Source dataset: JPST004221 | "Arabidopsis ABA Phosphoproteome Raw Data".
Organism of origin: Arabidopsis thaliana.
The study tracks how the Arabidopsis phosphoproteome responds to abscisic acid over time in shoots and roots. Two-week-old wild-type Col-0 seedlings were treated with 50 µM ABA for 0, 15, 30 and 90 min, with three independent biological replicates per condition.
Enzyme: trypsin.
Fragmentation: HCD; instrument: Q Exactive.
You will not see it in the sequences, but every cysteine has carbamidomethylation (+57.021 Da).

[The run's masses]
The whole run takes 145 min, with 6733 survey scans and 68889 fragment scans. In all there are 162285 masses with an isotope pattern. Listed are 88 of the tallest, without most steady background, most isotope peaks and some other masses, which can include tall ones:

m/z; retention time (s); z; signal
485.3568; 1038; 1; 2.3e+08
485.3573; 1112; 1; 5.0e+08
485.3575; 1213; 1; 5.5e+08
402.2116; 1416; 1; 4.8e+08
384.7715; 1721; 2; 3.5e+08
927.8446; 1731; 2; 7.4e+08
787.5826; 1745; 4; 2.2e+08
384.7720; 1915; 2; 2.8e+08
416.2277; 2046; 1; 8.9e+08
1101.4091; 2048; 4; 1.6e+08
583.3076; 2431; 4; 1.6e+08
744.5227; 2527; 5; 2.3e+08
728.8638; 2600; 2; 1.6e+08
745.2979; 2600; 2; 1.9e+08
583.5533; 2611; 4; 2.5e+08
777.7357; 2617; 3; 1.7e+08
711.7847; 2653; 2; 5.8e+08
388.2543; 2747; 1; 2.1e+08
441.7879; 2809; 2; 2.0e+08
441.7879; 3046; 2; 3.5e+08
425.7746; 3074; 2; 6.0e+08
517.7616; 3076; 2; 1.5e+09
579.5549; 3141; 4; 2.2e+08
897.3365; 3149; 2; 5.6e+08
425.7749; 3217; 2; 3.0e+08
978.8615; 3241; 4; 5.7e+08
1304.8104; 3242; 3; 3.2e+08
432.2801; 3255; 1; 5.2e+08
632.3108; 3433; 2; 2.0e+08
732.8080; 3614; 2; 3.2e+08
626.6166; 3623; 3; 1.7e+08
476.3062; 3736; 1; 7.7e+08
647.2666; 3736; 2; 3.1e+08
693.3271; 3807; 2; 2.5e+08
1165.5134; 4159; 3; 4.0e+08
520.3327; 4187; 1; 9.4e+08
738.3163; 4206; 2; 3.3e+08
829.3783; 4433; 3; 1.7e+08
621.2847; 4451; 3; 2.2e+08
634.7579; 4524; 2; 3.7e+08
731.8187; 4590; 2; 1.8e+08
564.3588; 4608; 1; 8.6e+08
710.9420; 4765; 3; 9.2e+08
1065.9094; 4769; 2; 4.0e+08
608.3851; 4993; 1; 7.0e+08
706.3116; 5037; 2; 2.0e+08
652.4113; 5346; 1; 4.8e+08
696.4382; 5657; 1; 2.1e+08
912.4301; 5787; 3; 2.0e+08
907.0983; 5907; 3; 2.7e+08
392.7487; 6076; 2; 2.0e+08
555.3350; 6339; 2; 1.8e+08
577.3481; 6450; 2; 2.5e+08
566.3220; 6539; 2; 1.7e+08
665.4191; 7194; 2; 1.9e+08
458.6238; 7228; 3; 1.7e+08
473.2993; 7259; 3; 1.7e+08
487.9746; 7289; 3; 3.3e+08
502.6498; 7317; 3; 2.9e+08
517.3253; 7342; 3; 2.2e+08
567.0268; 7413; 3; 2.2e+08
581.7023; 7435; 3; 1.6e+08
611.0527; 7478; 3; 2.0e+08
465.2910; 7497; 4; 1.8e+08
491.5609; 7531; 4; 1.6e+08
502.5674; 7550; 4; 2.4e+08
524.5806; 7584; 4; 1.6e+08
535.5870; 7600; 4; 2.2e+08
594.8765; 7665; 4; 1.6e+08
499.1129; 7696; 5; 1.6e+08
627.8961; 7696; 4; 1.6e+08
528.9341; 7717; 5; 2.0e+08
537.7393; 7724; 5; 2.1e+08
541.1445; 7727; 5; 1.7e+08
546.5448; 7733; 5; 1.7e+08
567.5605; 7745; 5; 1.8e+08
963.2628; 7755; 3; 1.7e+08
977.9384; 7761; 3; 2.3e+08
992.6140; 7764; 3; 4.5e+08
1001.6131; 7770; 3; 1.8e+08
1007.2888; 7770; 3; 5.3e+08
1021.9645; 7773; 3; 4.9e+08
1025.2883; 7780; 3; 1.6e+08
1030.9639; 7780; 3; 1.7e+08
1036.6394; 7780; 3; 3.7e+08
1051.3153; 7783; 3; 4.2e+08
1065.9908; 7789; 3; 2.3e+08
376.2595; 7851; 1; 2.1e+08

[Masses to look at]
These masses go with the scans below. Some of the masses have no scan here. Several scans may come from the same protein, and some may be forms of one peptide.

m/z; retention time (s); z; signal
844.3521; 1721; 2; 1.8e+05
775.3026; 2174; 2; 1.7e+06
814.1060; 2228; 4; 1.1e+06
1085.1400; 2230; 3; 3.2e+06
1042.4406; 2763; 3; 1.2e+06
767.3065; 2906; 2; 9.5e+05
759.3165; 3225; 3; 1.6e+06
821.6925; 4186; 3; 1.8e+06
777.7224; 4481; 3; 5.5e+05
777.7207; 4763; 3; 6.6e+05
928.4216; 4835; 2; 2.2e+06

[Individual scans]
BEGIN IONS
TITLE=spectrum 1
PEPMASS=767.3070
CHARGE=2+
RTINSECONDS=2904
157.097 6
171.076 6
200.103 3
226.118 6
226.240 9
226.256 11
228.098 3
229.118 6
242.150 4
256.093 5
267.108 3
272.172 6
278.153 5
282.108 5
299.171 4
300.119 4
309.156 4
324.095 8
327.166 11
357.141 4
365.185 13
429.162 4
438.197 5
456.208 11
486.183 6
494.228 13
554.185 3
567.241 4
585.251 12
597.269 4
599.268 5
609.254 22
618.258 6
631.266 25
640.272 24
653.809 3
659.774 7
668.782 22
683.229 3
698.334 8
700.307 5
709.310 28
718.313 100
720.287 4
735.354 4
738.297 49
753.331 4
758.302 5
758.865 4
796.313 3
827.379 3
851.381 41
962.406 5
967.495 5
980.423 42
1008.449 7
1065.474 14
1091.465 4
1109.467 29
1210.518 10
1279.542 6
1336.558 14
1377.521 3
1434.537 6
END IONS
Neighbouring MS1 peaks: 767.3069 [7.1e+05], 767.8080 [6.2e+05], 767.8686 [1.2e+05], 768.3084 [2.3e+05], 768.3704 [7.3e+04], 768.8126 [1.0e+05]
Proposed peptide: VGS(ph)TEEIEDESMK
Conf.: 0.99
Labelled peaks: 157.097 is b2; 226.118 is b3-H3PO4; 278.153 is y2; 324.095 is b3; 327.166 is b4-H3PO4; 365.185 is y3; 456.208 is b5-H3PO4; 494.228 is y4; 554.185 is b5; 585.251 is b6-H3PO4; 609.254 is y5; 640.272 is y11-H3PO4++; 668.782 is y12-H3PO4++; 683.229 is b6; 698.334 is b7-H3PO4; 718.313 is p-H3PO4++; 720.287 is y6-H2O; 738.297 is y6; 758.302 is p-H2O++; 796.313 is b7; 827.379 is b8-H3PO4; 851.381 is y7; 962.406 is y8-H2O; 980.423 is y8; 1091.465 is y9-H2O; 1109.467 is y9; 1210.518 is y10; 1279.542 is y11-H3PO4; 1336.558 is y12-H3PO4; 1377.521 is y11; 1434.537 is y12

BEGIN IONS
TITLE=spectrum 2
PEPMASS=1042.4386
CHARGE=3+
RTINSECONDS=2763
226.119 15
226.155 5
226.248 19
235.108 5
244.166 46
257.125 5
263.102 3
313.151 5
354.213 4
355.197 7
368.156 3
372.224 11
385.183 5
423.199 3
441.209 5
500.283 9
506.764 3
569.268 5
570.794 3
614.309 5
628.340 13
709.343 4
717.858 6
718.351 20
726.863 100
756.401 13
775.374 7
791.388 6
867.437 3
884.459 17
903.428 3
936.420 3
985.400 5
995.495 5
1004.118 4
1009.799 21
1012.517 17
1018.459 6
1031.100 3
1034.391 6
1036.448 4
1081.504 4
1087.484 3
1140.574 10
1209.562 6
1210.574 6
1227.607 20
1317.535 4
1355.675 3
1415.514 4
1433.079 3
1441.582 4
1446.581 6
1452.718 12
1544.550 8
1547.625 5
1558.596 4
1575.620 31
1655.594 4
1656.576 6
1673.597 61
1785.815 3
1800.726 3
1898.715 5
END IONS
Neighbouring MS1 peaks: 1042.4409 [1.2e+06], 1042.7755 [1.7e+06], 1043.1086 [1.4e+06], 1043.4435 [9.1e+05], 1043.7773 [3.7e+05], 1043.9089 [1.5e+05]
Proposed peptide: DFENLRQDS(ph)DDEEPQSQQQQQQQPK
Conf.: 0.99
Labelled peaks: 226.119 is int. PQ; 226.155 is y2-H2O; 235.108 is a2; 244.166 is y2; 257.125 is int. QQ; 263.102 is b2; 313.151 is int. PQS; 354.213 is y3-H2O; 355.197 is y3-NH3; 372.224 is y3; 385.183 is int. QQQ; 441.209 is int. PQSQ; 500.283 is y4; 506.764 is y8++; 569.268 is int. PQSQQ; 570.794 is y9++; 614.309 is y10++; 628.340 is y5; 717.858 is y12-H2O++; 718.351 is y12-NH3++; 726.863 is y12++; 756.401 is y6; 775.374 is b6; 791.388 is y13++; 867.437 is y7-NH3; 884.459 is y7; 903.428 is b7; 995.495 is y8-NH3; 1012.517 is y8; 1018.459 is b8; 1036.448 is p-H2O+++; 1087.484 is b9-H3PO4; 1140.574 is y9; 1210.574 is y10-NH3; 1227.607 is y10; 1317.535 is b11-H3PO4; 1355.675 is y11; 1415.514 is b11; 1433.079 is b23-NH3++; 1441.582 is b23++; 1446.581 is b12-H3PO4; 1452.718 is y12; 1544.550 is b12; 1575.620 is b13-H3PO4; 1655.594 is b13-H2O; 1656.576 is b13-NH3; 1673.597 is b13; 1800.726 is b15-H3PO4; 1898.715 is b15

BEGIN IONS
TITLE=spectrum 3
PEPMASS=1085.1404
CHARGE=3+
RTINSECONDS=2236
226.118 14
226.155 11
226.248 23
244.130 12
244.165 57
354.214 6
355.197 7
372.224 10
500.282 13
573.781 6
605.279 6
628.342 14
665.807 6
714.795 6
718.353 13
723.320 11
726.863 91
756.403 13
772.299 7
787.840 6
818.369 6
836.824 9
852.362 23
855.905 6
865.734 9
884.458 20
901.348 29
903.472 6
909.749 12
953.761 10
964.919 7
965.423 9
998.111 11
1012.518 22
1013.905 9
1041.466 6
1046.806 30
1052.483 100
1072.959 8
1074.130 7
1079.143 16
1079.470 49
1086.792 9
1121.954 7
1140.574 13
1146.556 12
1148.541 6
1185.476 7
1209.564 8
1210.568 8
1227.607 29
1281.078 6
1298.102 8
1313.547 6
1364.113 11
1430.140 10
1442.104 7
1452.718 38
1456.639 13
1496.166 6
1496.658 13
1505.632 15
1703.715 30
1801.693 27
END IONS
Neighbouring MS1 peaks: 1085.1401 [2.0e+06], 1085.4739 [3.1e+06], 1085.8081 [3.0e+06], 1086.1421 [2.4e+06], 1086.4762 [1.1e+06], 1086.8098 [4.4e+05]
Compared with scan 2, the neutral mass is about 128.11 Da heavier. Recurring here: scan 2's y5, y6, y7, y8, y9, y10, y12 and y12++. Moved by the same mass, divided by the ion's charge: scan 2's b6 to 903.472 (b7 here), b8 to 1146.556 (b9 here), b13 to 1801.693 (b14 here), b23++ to 1505.632 (b24++ here).
Proposed peptide: KDFENLRQDS(ph)DDEEPQSQQQQQQQPK
Conf.: 0.99
Labelled peaks: 226.118 is b2-H2O; 226.155 is y2-H2O; 244.130 is b2; 244.165 is y2; 354.214 is y3-H2O; 355.197 is y3-NH3; 372.224 is y3; 500.282 is y4; 573.781 is b9++; 628.342 is y5; 665.807 is b11-H3PO4++; 714.795 is b11++; 718.353 is y12-NH3++; 723.320 is b12-H3PO4++; 726.863 is y12++; 756.403 is y6; 772.299 is b12++; 787.840 is b13-H3PO4++; 836.824 is b13++; 852.362 is b14-H3PO4++; 855.905 is y14++; 884.458 is y7; 901.348 is b14++; 903.472 is b7; 964.919 is b16-H3PO4++; 965.423 is b16-H3PO4++ isotope; 1012.518 is y8; 1013.905 is b16++; 1052.483 is p-H3PO4+++; 1079.143 is p-H2O+++; 1079.470 is p-NH3+++; 1140.574 is y9; 1146.556 is b9; 1185.476 is b19++; 1227.607 is y10; 1313.547 is b10; 1452.718 is y12; 1456.639 is b24-H3PO4++; 1505.632 is b24++; 1703.715 is b14-H3PO4; 1801.693 is b14

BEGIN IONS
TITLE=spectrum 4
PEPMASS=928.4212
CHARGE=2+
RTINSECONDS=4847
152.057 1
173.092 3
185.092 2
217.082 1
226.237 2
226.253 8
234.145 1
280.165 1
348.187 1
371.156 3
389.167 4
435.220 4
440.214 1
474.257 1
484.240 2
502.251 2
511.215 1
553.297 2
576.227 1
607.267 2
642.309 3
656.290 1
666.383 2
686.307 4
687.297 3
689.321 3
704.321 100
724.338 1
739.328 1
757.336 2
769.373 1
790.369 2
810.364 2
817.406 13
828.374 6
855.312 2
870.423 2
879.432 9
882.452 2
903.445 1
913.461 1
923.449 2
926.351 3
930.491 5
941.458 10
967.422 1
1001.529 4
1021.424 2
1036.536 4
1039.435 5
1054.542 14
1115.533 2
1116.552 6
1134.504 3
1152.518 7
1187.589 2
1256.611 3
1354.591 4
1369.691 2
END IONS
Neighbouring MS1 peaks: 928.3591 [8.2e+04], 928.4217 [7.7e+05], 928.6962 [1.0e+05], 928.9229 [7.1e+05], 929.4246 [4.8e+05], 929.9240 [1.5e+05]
Proposed peptide: TASEIS(ph)ADALIPGDSSNK
Conf.: 0.99
Labelled peaks: 173.092 is b2; 217.082 is int. SE; 348.187 is y3; 371.156 is b4-H2O; 389.167 is b4; 435.220 is y4; 474.257 is a5; 484.240 is b5-H2O; 502.251 is b5; 607.267 is y6; 642.309 is b7-H3PO4; 686.307 is y7-H2O; 687.297 is y7-NH3; 704.321 is y7; 757.336 is b8-H3PO4; 817.406 is y8; 828.374 is b9-H3PO4; 855.312 is b8; 879.432 is p-H3PO4++; 913.461 is y9-NH3; 926.351 is b9; 930.491 is y9; 941.458 is b10-H3PO4; 1001.529 is y10; 1021.424 is b10-H2O; 1039.435 is b10; 1054.542 is b11-H3PO4; 1116.552 is y11; 1134.504 is b11-H2O; 1152.518 is b11; 1187.589 is y12; 1256.611 is y13-H3PO4; 1354.591 is y13; 1369.691 is y14-H3PO4

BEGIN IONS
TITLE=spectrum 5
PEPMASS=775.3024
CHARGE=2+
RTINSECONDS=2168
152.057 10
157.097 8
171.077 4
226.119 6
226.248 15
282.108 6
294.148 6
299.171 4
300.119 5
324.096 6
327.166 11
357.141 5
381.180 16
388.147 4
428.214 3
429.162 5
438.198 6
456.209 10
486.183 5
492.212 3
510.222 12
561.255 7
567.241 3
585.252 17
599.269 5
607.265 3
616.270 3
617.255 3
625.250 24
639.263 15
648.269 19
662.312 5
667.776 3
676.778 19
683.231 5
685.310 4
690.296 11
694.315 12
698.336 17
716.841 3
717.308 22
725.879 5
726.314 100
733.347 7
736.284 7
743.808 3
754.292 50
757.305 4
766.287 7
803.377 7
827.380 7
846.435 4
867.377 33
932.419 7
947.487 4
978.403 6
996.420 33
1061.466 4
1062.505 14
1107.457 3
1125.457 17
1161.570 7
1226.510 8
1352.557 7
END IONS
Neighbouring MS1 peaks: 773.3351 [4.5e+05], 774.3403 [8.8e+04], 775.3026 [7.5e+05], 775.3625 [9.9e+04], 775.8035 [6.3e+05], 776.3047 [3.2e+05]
Against scan 1, this peptide measures about 15.99 Da heavier. Shared peaks include scan 1's b2, b3 and b6. Moved by the same mass: that scan's y2 to 294.148, y3 to 381.180, y4 to 510.222, y5 to 625.250, y6 to 754.292.
Proposed peptide: VGS(ph)TEEIEDESM(ox)K
Conf.: 0.99
Labelled peaks: 157.097 is b2; 226.119 is b3-H3PO4; 294.148 is y2; 324.096 is b3; 327.166 is b4-H3PO4; 381.180 is y3; 456.209 is b5-H3PO4; 492.212 is y4-H2O; 510.222 is y4; 561.255 is y5-CH4SO; 585.252 is b6-H3PO4; 625.250 is y5; 648.269 is y11-H3PO4++; 676.778 is y12-H3PO4++; 683.231 is b6; 690.296 is y6-CH4SO; 698.336 is b7-H3PO4; 726.314 is p-H3PO4++; 736.284 is y6-H2O; 754.292 is y6; 803.377 is y7-CH4SO; 827.380 is b8-H3PO4; 867.377 is y7; 932.419 is y8-CH4SO; 978.403 is y8-H2O; 996.420 is y8; 1061.466 is y9-CH4SO; 1107.457 is y9-H2O; 1125.457 is y9; 1226.510 is y10; 1352.557 is y12-H3PO4

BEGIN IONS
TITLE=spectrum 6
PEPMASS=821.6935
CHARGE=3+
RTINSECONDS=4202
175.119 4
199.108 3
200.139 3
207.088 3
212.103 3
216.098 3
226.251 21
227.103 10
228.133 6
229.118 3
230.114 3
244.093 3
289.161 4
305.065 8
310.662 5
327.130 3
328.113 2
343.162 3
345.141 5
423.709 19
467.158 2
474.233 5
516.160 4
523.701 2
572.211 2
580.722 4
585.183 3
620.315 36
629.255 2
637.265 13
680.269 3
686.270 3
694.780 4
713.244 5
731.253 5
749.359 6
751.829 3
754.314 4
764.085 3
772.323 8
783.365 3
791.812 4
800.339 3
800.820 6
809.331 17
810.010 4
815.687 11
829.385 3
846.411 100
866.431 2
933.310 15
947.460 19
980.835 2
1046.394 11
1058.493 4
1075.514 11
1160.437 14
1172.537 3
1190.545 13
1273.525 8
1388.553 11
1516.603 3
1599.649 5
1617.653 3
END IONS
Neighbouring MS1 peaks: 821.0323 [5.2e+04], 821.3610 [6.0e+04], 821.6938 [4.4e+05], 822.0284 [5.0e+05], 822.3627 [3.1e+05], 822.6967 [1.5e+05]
Proposed peptide: HS(ph)PNSQSDLNLDQTPEPSFNR
Conf.: 0.99
Labelled peaks: 175.119 is y1; 199.108 is int. TP; 200.139 is int. LN-CO; 207.088 is b2-H3PO4; 212.103 is int. PN; 216.098 is int. SQ; 227.103 is int. PE; 228.133 is int. LN; 229.118 is int. DL; 230.114 is int. QT; 244.093 is int. DQ; 289.161 is y2; 305.065 is b2; 310.662 is y5++; 327.130 is int. DQT-H2O; 343.162 is int. DLN; 345.141 is int. DQT; 423.709 is y7++; 467.158 is b8++; 474.233 is y8++; 516.160 is b4; 523.701 is b9++; 572.211 is b10-NH3++; 580.722 is b10++; 585.183 is b5-H2O; 620.315 is y5; 629.255 is int. PNSQSD; 637.265 is b11++; 686.270 is b12-NH3++; 694.780 is b12++; 713.244 is b6-H2O; 731.253 is b6; 749.359 is y6; 800.820 is b14-NH3++; 809.331 is b14++; 815.687 is p-H2O+++; 829.385 is y7-NH3; 846.411 is y7; 933.310 is b8; 947.460 is y8; 1046.394 is b9; 1058.493 is y9-NH3; 1075.514 is y9; 1160.437 is b10; 1172.537 is y10-H2O; 1190.545 is y10; 1273.525 is b11; 1388.553 is b12; 1516.603 is b13; 1599.649 is b14-H2O; 1617.653 is b14

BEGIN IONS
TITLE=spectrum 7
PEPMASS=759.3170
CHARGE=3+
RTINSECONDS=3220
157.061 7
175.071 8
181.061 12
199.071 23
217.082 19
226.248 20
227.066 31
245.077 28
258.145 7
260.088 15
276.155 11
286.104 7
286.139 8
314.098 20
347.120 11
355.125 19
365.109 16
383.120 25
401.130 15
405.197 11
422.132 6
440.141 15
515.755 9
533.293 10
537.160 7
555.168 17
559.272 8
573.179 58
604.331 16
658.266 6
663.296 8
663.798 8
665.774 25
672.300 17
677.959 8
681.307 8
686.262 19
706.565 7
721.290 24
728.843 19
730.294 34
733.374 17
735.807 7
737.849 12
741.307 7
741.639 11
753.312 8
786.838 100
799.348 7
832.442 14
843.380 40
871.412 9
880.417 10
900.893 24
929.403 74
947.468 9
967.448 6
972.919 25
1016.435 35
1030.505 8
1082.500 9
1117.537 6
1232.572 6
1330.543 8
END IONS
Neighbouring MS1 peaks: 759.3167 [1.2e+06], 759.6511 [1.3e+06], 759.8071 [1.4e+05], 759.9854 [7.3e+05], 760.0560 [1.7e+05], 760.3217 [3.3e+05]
Proposed peptide: EDSSGDILEDST(ph)DVEAKEEK
Conf.: 0.90
Alternatives: EDSSGDILEDS(ph)TDVEAKEEK (0.05)
Same sequence; the site is what is uncertain.
Labelled peaks for the leading candidate: 157.061 is int. SS-H2O; 175.071 is int. SS; 217.082 is a2; 227.066 is b2-H2O; 245.077 is b2; 258.145 is y2-H2O; 260.088 is int. SGD; 276.155 is y2; 286.139 is int. GDI; 314.098 is b3-H2O; 347.120 is int. DSSG; 401.130 is b4-H2O; 405.197 is y3; 515.755 is y9-H3PO4++; 533.293 is y4; 559.272 is y10-H3PO4++; 573.179 is b6-H2O; 604.331 is y5; 665.774 is y11++; 677.959 is y18+++; 681.307 is y12-H3PO4++; 686.262 is b7-H2O; 721.290 is y12-H2O++; 730.294 is y12++; 733.374 is y6; 737.849 is y13-H3PO4++; 753.312 is p-H2O+++; 786.838 is y13++; 799.348 is b8-H2O; 832.442 is y7; 843.380 is y14++; 880.417 is y16-H3PO4++; 900.893 is y15++; 929.403 is y16++; 947.468 is y8; 967.448 is y18-H3PO4++; 972.919 is y17++; 1016.435 is y18++; 1030.505 is y9-H3PO4; 1117.537 is y10-H3PO4; 1232.572 is y11-H3PO4; 1330.543 is y11

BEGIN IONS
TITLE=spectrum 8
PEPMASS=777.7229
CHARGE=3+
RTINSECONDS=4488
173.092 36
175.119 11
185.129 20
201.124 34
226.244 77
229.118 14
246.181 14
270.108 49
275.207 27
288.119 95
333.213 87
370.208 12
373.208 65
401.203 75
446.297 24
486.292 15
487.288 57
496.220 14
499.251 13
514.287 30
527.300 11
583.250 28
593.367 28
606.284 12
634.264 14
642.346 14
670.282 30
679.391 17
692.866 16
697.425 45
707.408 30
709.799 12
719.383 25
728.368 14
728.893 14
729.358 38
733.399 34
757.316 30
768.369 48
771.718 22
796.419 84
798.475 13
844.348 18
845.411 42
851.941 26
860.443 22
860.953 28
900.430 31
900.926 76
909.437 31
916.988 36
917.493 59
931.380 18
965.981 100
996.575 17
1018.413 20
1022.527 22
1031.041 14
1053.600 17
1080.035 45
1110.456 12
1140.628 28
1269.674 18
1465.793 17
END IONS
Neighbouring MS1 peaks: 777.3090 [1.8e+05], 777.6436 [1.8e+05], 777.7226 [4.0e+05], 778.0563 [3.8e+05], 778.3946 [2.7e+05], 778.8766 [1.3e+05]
Proposed peptide: ATDILQGS(ph)PVESGPTTPLPDKK
Conf.: 0.99
Labelled peaks: 173.092 is b2; 201.124 is int. DI-CO; 229.118 is int. DI; 270.108 is b3-H2O; 275.207 is y2; 288.119 is b3; 373.208 is y3-NH3; 401.203 is b4; 486.292 is a5; 487.288 is y4; 514.287 is b5; 527.300 is y10++; 642.346 is b6; 697.425 is y6; 733.399 is y14++; 771.718 is p-H2O+++; 796.419 is y16-H3PO4++; 798.475 is y7; 845.411 is y16++; 860.443 is y17-H3PO4++; 860.953 is y17-H3PO4++ isotope; 900.430 is y17-H2O++; 900.926 is y17-NH3++; 909.437 is y17++; 916.988 is y18-H3PO4++; 917.493 is y18-H3PO4++ isotope; 965.981 is y18++; 996.575 is y9; 1022.527 is y19++; 1031.041 is y20-H3PO4++; 1053.600 is y10; 1080.035 is y20++; 1140.628 is y11; 1269.674 is y12; 1465.793 is y14

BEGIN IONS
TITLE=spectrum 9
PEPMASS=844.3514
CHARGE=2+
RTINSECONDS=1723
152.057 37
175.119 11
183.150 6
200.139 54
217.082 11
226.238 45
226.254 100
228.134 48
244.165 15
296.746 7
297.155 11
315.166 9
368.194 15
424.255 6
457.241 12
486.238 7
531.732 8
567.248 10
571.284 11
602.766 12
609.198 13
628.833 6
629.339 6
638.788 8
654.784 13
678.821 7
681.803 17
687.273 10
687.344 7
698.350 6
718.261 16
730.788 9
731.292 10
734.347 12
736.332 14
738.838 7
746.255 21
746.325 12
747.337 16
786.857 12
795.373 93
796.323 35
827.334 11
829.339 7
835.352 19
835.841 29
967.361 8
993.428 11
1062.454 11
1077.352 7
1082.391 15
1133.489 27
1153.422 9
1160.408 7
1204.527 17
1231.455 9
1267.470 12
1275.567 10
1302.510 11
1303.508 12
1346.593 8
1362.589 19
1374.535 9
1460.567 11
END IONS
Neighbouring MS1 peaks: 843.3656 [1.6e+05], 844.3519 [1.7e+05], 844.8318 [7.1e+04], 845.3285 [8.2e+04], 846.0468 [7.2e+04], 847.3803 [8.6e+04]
Proposed peptide: NLSAAAS(ph)GSDYHTGEK
Conf.: 0.95
Labelled peaks: 200.139 is a2; 228.134 is b2; 297.155 is b3-H2O; 315.166 is b3; 368.194 is b4-H2O; 457.241 is b5; 531.732 is y10-H3PO4++; 567.248 is y11-H3PO4++; 571.284 is y5; 602.766 is y12-H3PO4++; 681.803 is y14-H3PO4++; 687.273 is y13++; 730.788 is y14++; 731.292 is y14++ isotope; 734.347 is y6; 835.352 is p-H2O++; 835.841 is p-NH3++; 993.428 is y9; 1062.454 is y10-H3PO4; 1133.489 is y11-H3PO4; 1204.527 is y12-H3PO4; 1231.455 is y11; 1275.567 is y13-H3PO4; 1302.510 is y12; 1303.508 is y12 isotope; 1362.589 is y14-H3PO4; 1460.567 is y14

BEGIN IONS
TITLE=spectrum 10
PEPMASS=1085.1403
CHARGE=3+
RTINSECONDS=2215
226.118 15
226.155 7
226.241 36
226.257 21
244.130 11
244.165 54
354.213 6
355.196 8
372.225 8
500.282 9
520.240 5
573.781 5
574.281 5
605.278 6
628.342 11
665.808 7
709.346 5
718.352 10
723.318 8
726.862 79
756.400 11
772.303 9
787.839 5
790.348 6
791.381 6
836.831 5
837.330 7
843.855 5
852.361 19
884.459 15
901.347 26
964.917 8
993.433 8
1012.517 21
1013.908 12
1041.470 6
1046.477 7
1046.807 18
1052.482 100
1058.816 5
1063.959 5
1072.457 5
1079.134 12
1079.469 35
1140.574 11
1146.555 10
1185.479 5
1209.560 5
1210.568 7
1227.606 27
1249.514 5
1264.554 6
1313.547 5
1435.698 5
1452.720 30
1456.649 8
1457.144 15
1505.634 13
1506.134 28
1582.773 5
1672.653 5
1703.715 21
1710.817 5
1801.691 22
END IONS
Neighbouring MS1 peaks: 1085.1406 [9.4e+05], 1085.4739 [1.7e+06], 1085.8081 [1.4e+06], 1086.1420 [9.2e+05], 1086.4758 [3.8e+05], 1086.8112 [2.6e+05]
The same precursor as scan 3 and at about the same time. Recurring here: that scan's y5, y6, y7, y8, y9, y10, y12 and y12++.
Proposed peptide: KDFENLRQDS(ph)DDEEPQSQQQQQQQPK
Conf.: 0.99
Labelled peaks: 226.118 is b2-H2O; 226.155 is y2-H2O; 244.130 is b2; 244.165 is y2; 354.213 is y3-H2O; 355.196 is y3-NH3; 372.225 is y3; 500.282 is y4; 520.240 is b4; 573.781 is b9++; 574.281 is b9++ isotope; 628.342 is y5; 665.808 is b11-H3PO4++; 718.352 is y12-NH3++; 723.318 is b12-H3PO4++; 726.862 is y12++; 756.400 is y6; 772.303 is b12++; 787.839 is b13-H3PO4++; 791.381 is y13++; 836.831 is b13++; 837.330 is b13++ isotope; 852.361 is b14-H3PO4++; 884.459 is y7; 901.347 is b14++; 964.917 is b16-H3PO4++; 1012.517 is y8; 1013.908 is b16++; 1052.482 is p-H3PO4+++; 1072.457 is b18-H3PO4++; 1079.134 is p-H2O+++; 1079.469 is p-NH3+++; 1140.574 is y9; 1146.555 is b9; 1185.479 is b19++; 1227.606 is y10; 1249.514 is b20++; 1264.554 is b21-H3PO4++; 1313.547 is b10; 1435.698 is y12-NH3; 1452.720 is y12; 1456.649 is b24-H3PO4++; 1457.144 is b24-H3PO4++ isotope; 1505.634 is b24++; 1506.134 is b24++ isotope; 1672.653 is b13; 1703.715 is b14-H3PO4; 1710.817 is y14; 1801.691 is b14

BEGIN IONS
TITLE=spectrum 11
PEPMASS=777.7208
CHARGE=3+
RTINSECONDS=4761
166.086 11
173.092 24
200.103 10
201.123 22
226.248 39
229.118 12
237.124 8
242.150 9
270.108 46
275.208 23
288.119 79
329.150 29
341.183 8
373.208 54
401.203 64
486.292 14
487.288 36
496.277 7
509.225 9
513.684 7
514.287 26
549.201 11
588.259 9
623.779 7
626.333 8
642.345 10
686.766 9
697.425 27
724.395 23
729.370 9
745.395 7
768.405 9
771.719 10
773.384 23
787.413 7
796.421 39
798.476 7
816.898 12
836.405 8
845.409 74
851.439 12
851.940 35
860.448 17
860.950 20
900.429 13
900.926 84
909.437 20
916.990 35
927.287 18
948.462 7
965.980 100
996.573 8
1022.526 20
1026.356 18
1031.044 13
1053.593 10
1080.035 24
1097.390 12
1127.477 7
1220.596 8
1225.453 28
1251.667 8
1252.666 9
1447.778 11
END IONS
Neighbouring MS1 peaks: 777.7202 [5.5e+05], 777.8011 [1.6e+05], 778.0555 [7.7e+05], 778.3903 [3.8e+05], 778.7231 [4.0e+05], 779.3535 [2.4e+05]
Same precursor as scan 8, but 5 min later. A modification may sit on another residue here, which would move the fragments between the two sites. The peaks in common include scan 8's y7, y9, y10, y16++, y17++, y18++, y19++ and y20++.
Proposed peptide: ATDILQGSPVES(ph)GPTTPLPDKK
Conf.: 0.99
Labelled peaks: 173.092 is b2; 201.123 is int. DI-CO; 229.118 is int. DI; 242.150 is int. LQ; 270.108 is b3-H2O; 275.208 is y2; 288.119 is b3; 341.183 is int. PDK; 373.208 is y3-NH3; 401.203 is b4; 486.292 is a5; 487.288 is y4; 496.277 is b5-H2O; 514.287 is b5; 626.333 is y12-H3PO4++; 642.345 is b6; 697.425 is y6; 724.395 is y14-H3PO4++; 771.719 is p-H2O+++; 773.384 is y14++; 796.421 is y16-H3PO4++; 798.476 is y7; 816.898 is y15++; 836.405 is y16-H2O++; 845.409 is y16++; 860.448 is y17-H3PO4++; 860.950 is y17-H3PO4++ isotope; 900.429 is y17-H2O++; 900.926 is y17-NH3++; 909.437 is y17++; 916.990 is y18-H3PO4++; 965.980 is y18++; 996.573 is y9; 1022.526 is y19++; 1031.044 is y20-H3PO4++; 1053.593 is y10; 1080.035 is y20++; 1220.596 is y11; 1251.667 is y12-H3PO4; 1252.666 is y12-H3PO4 isotope; 1447.778 is y14-H3PO4

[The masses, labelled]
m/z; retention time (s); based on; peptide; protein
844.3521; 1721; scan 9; NLSAAAS(ph)GSDYHTGEK; At1g20670 (Q9LM88)
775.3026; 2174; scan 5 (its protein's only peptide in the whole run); VGS(ph)TEEIEDESM(ox)K; TRUD domain-containing protein (A0A654F5B2) (rests on one peptide)
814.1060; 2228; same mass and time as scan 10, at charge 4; KDFENLRQDS(ph)DDEEPQSQQQQQQQPK; At1g20670 (Q9LM88)
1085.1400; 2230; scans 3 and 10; KDFENLRQDS(ph)DDEEPQSQQQQQQQPK; At1g20670 (Q9LM88)
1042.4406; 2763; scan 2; DFENLRQDS(ph)DDEEPQSQQQQQQQPK; At1g20670 (Q9LM88)
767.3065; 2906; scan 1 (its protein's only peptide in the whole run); VGS(ph)TEEIEDESMK; TRUD domain-containing protein (A0A654F5B2) (rests on one peptide)
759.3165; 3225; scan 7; EDSSGDILEDST(ph)DVEAKEEK (site uncertain); NTMC2T6.1
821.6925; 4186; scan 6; HS(ph)PNSQSDLNLDQTPEPSFNR; At1g20670 (Q9LM88)
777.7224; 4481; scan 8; ATDILQGS(ph)PVESGPTTPLPDKK; At1g20670 (Q9LM88)
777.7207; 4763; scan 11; ATDILQGSPVES(ph)GPTTPLPDKK; At1g20670 (Q9LM88)
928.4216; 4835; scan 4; TASEIS(ph)ADALIPGDSSNK; At1g20670 (Q9LM88)

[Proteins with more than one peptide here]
- Scans 2, 3, 4, 6, 8, 9, 10 and 11: 6 peptides of At1g20670 (At1g20670, Q9LM88). These scans cover residues 116-136, 138-153, 157-178, 270-295 and 315-332 of its 652 residues.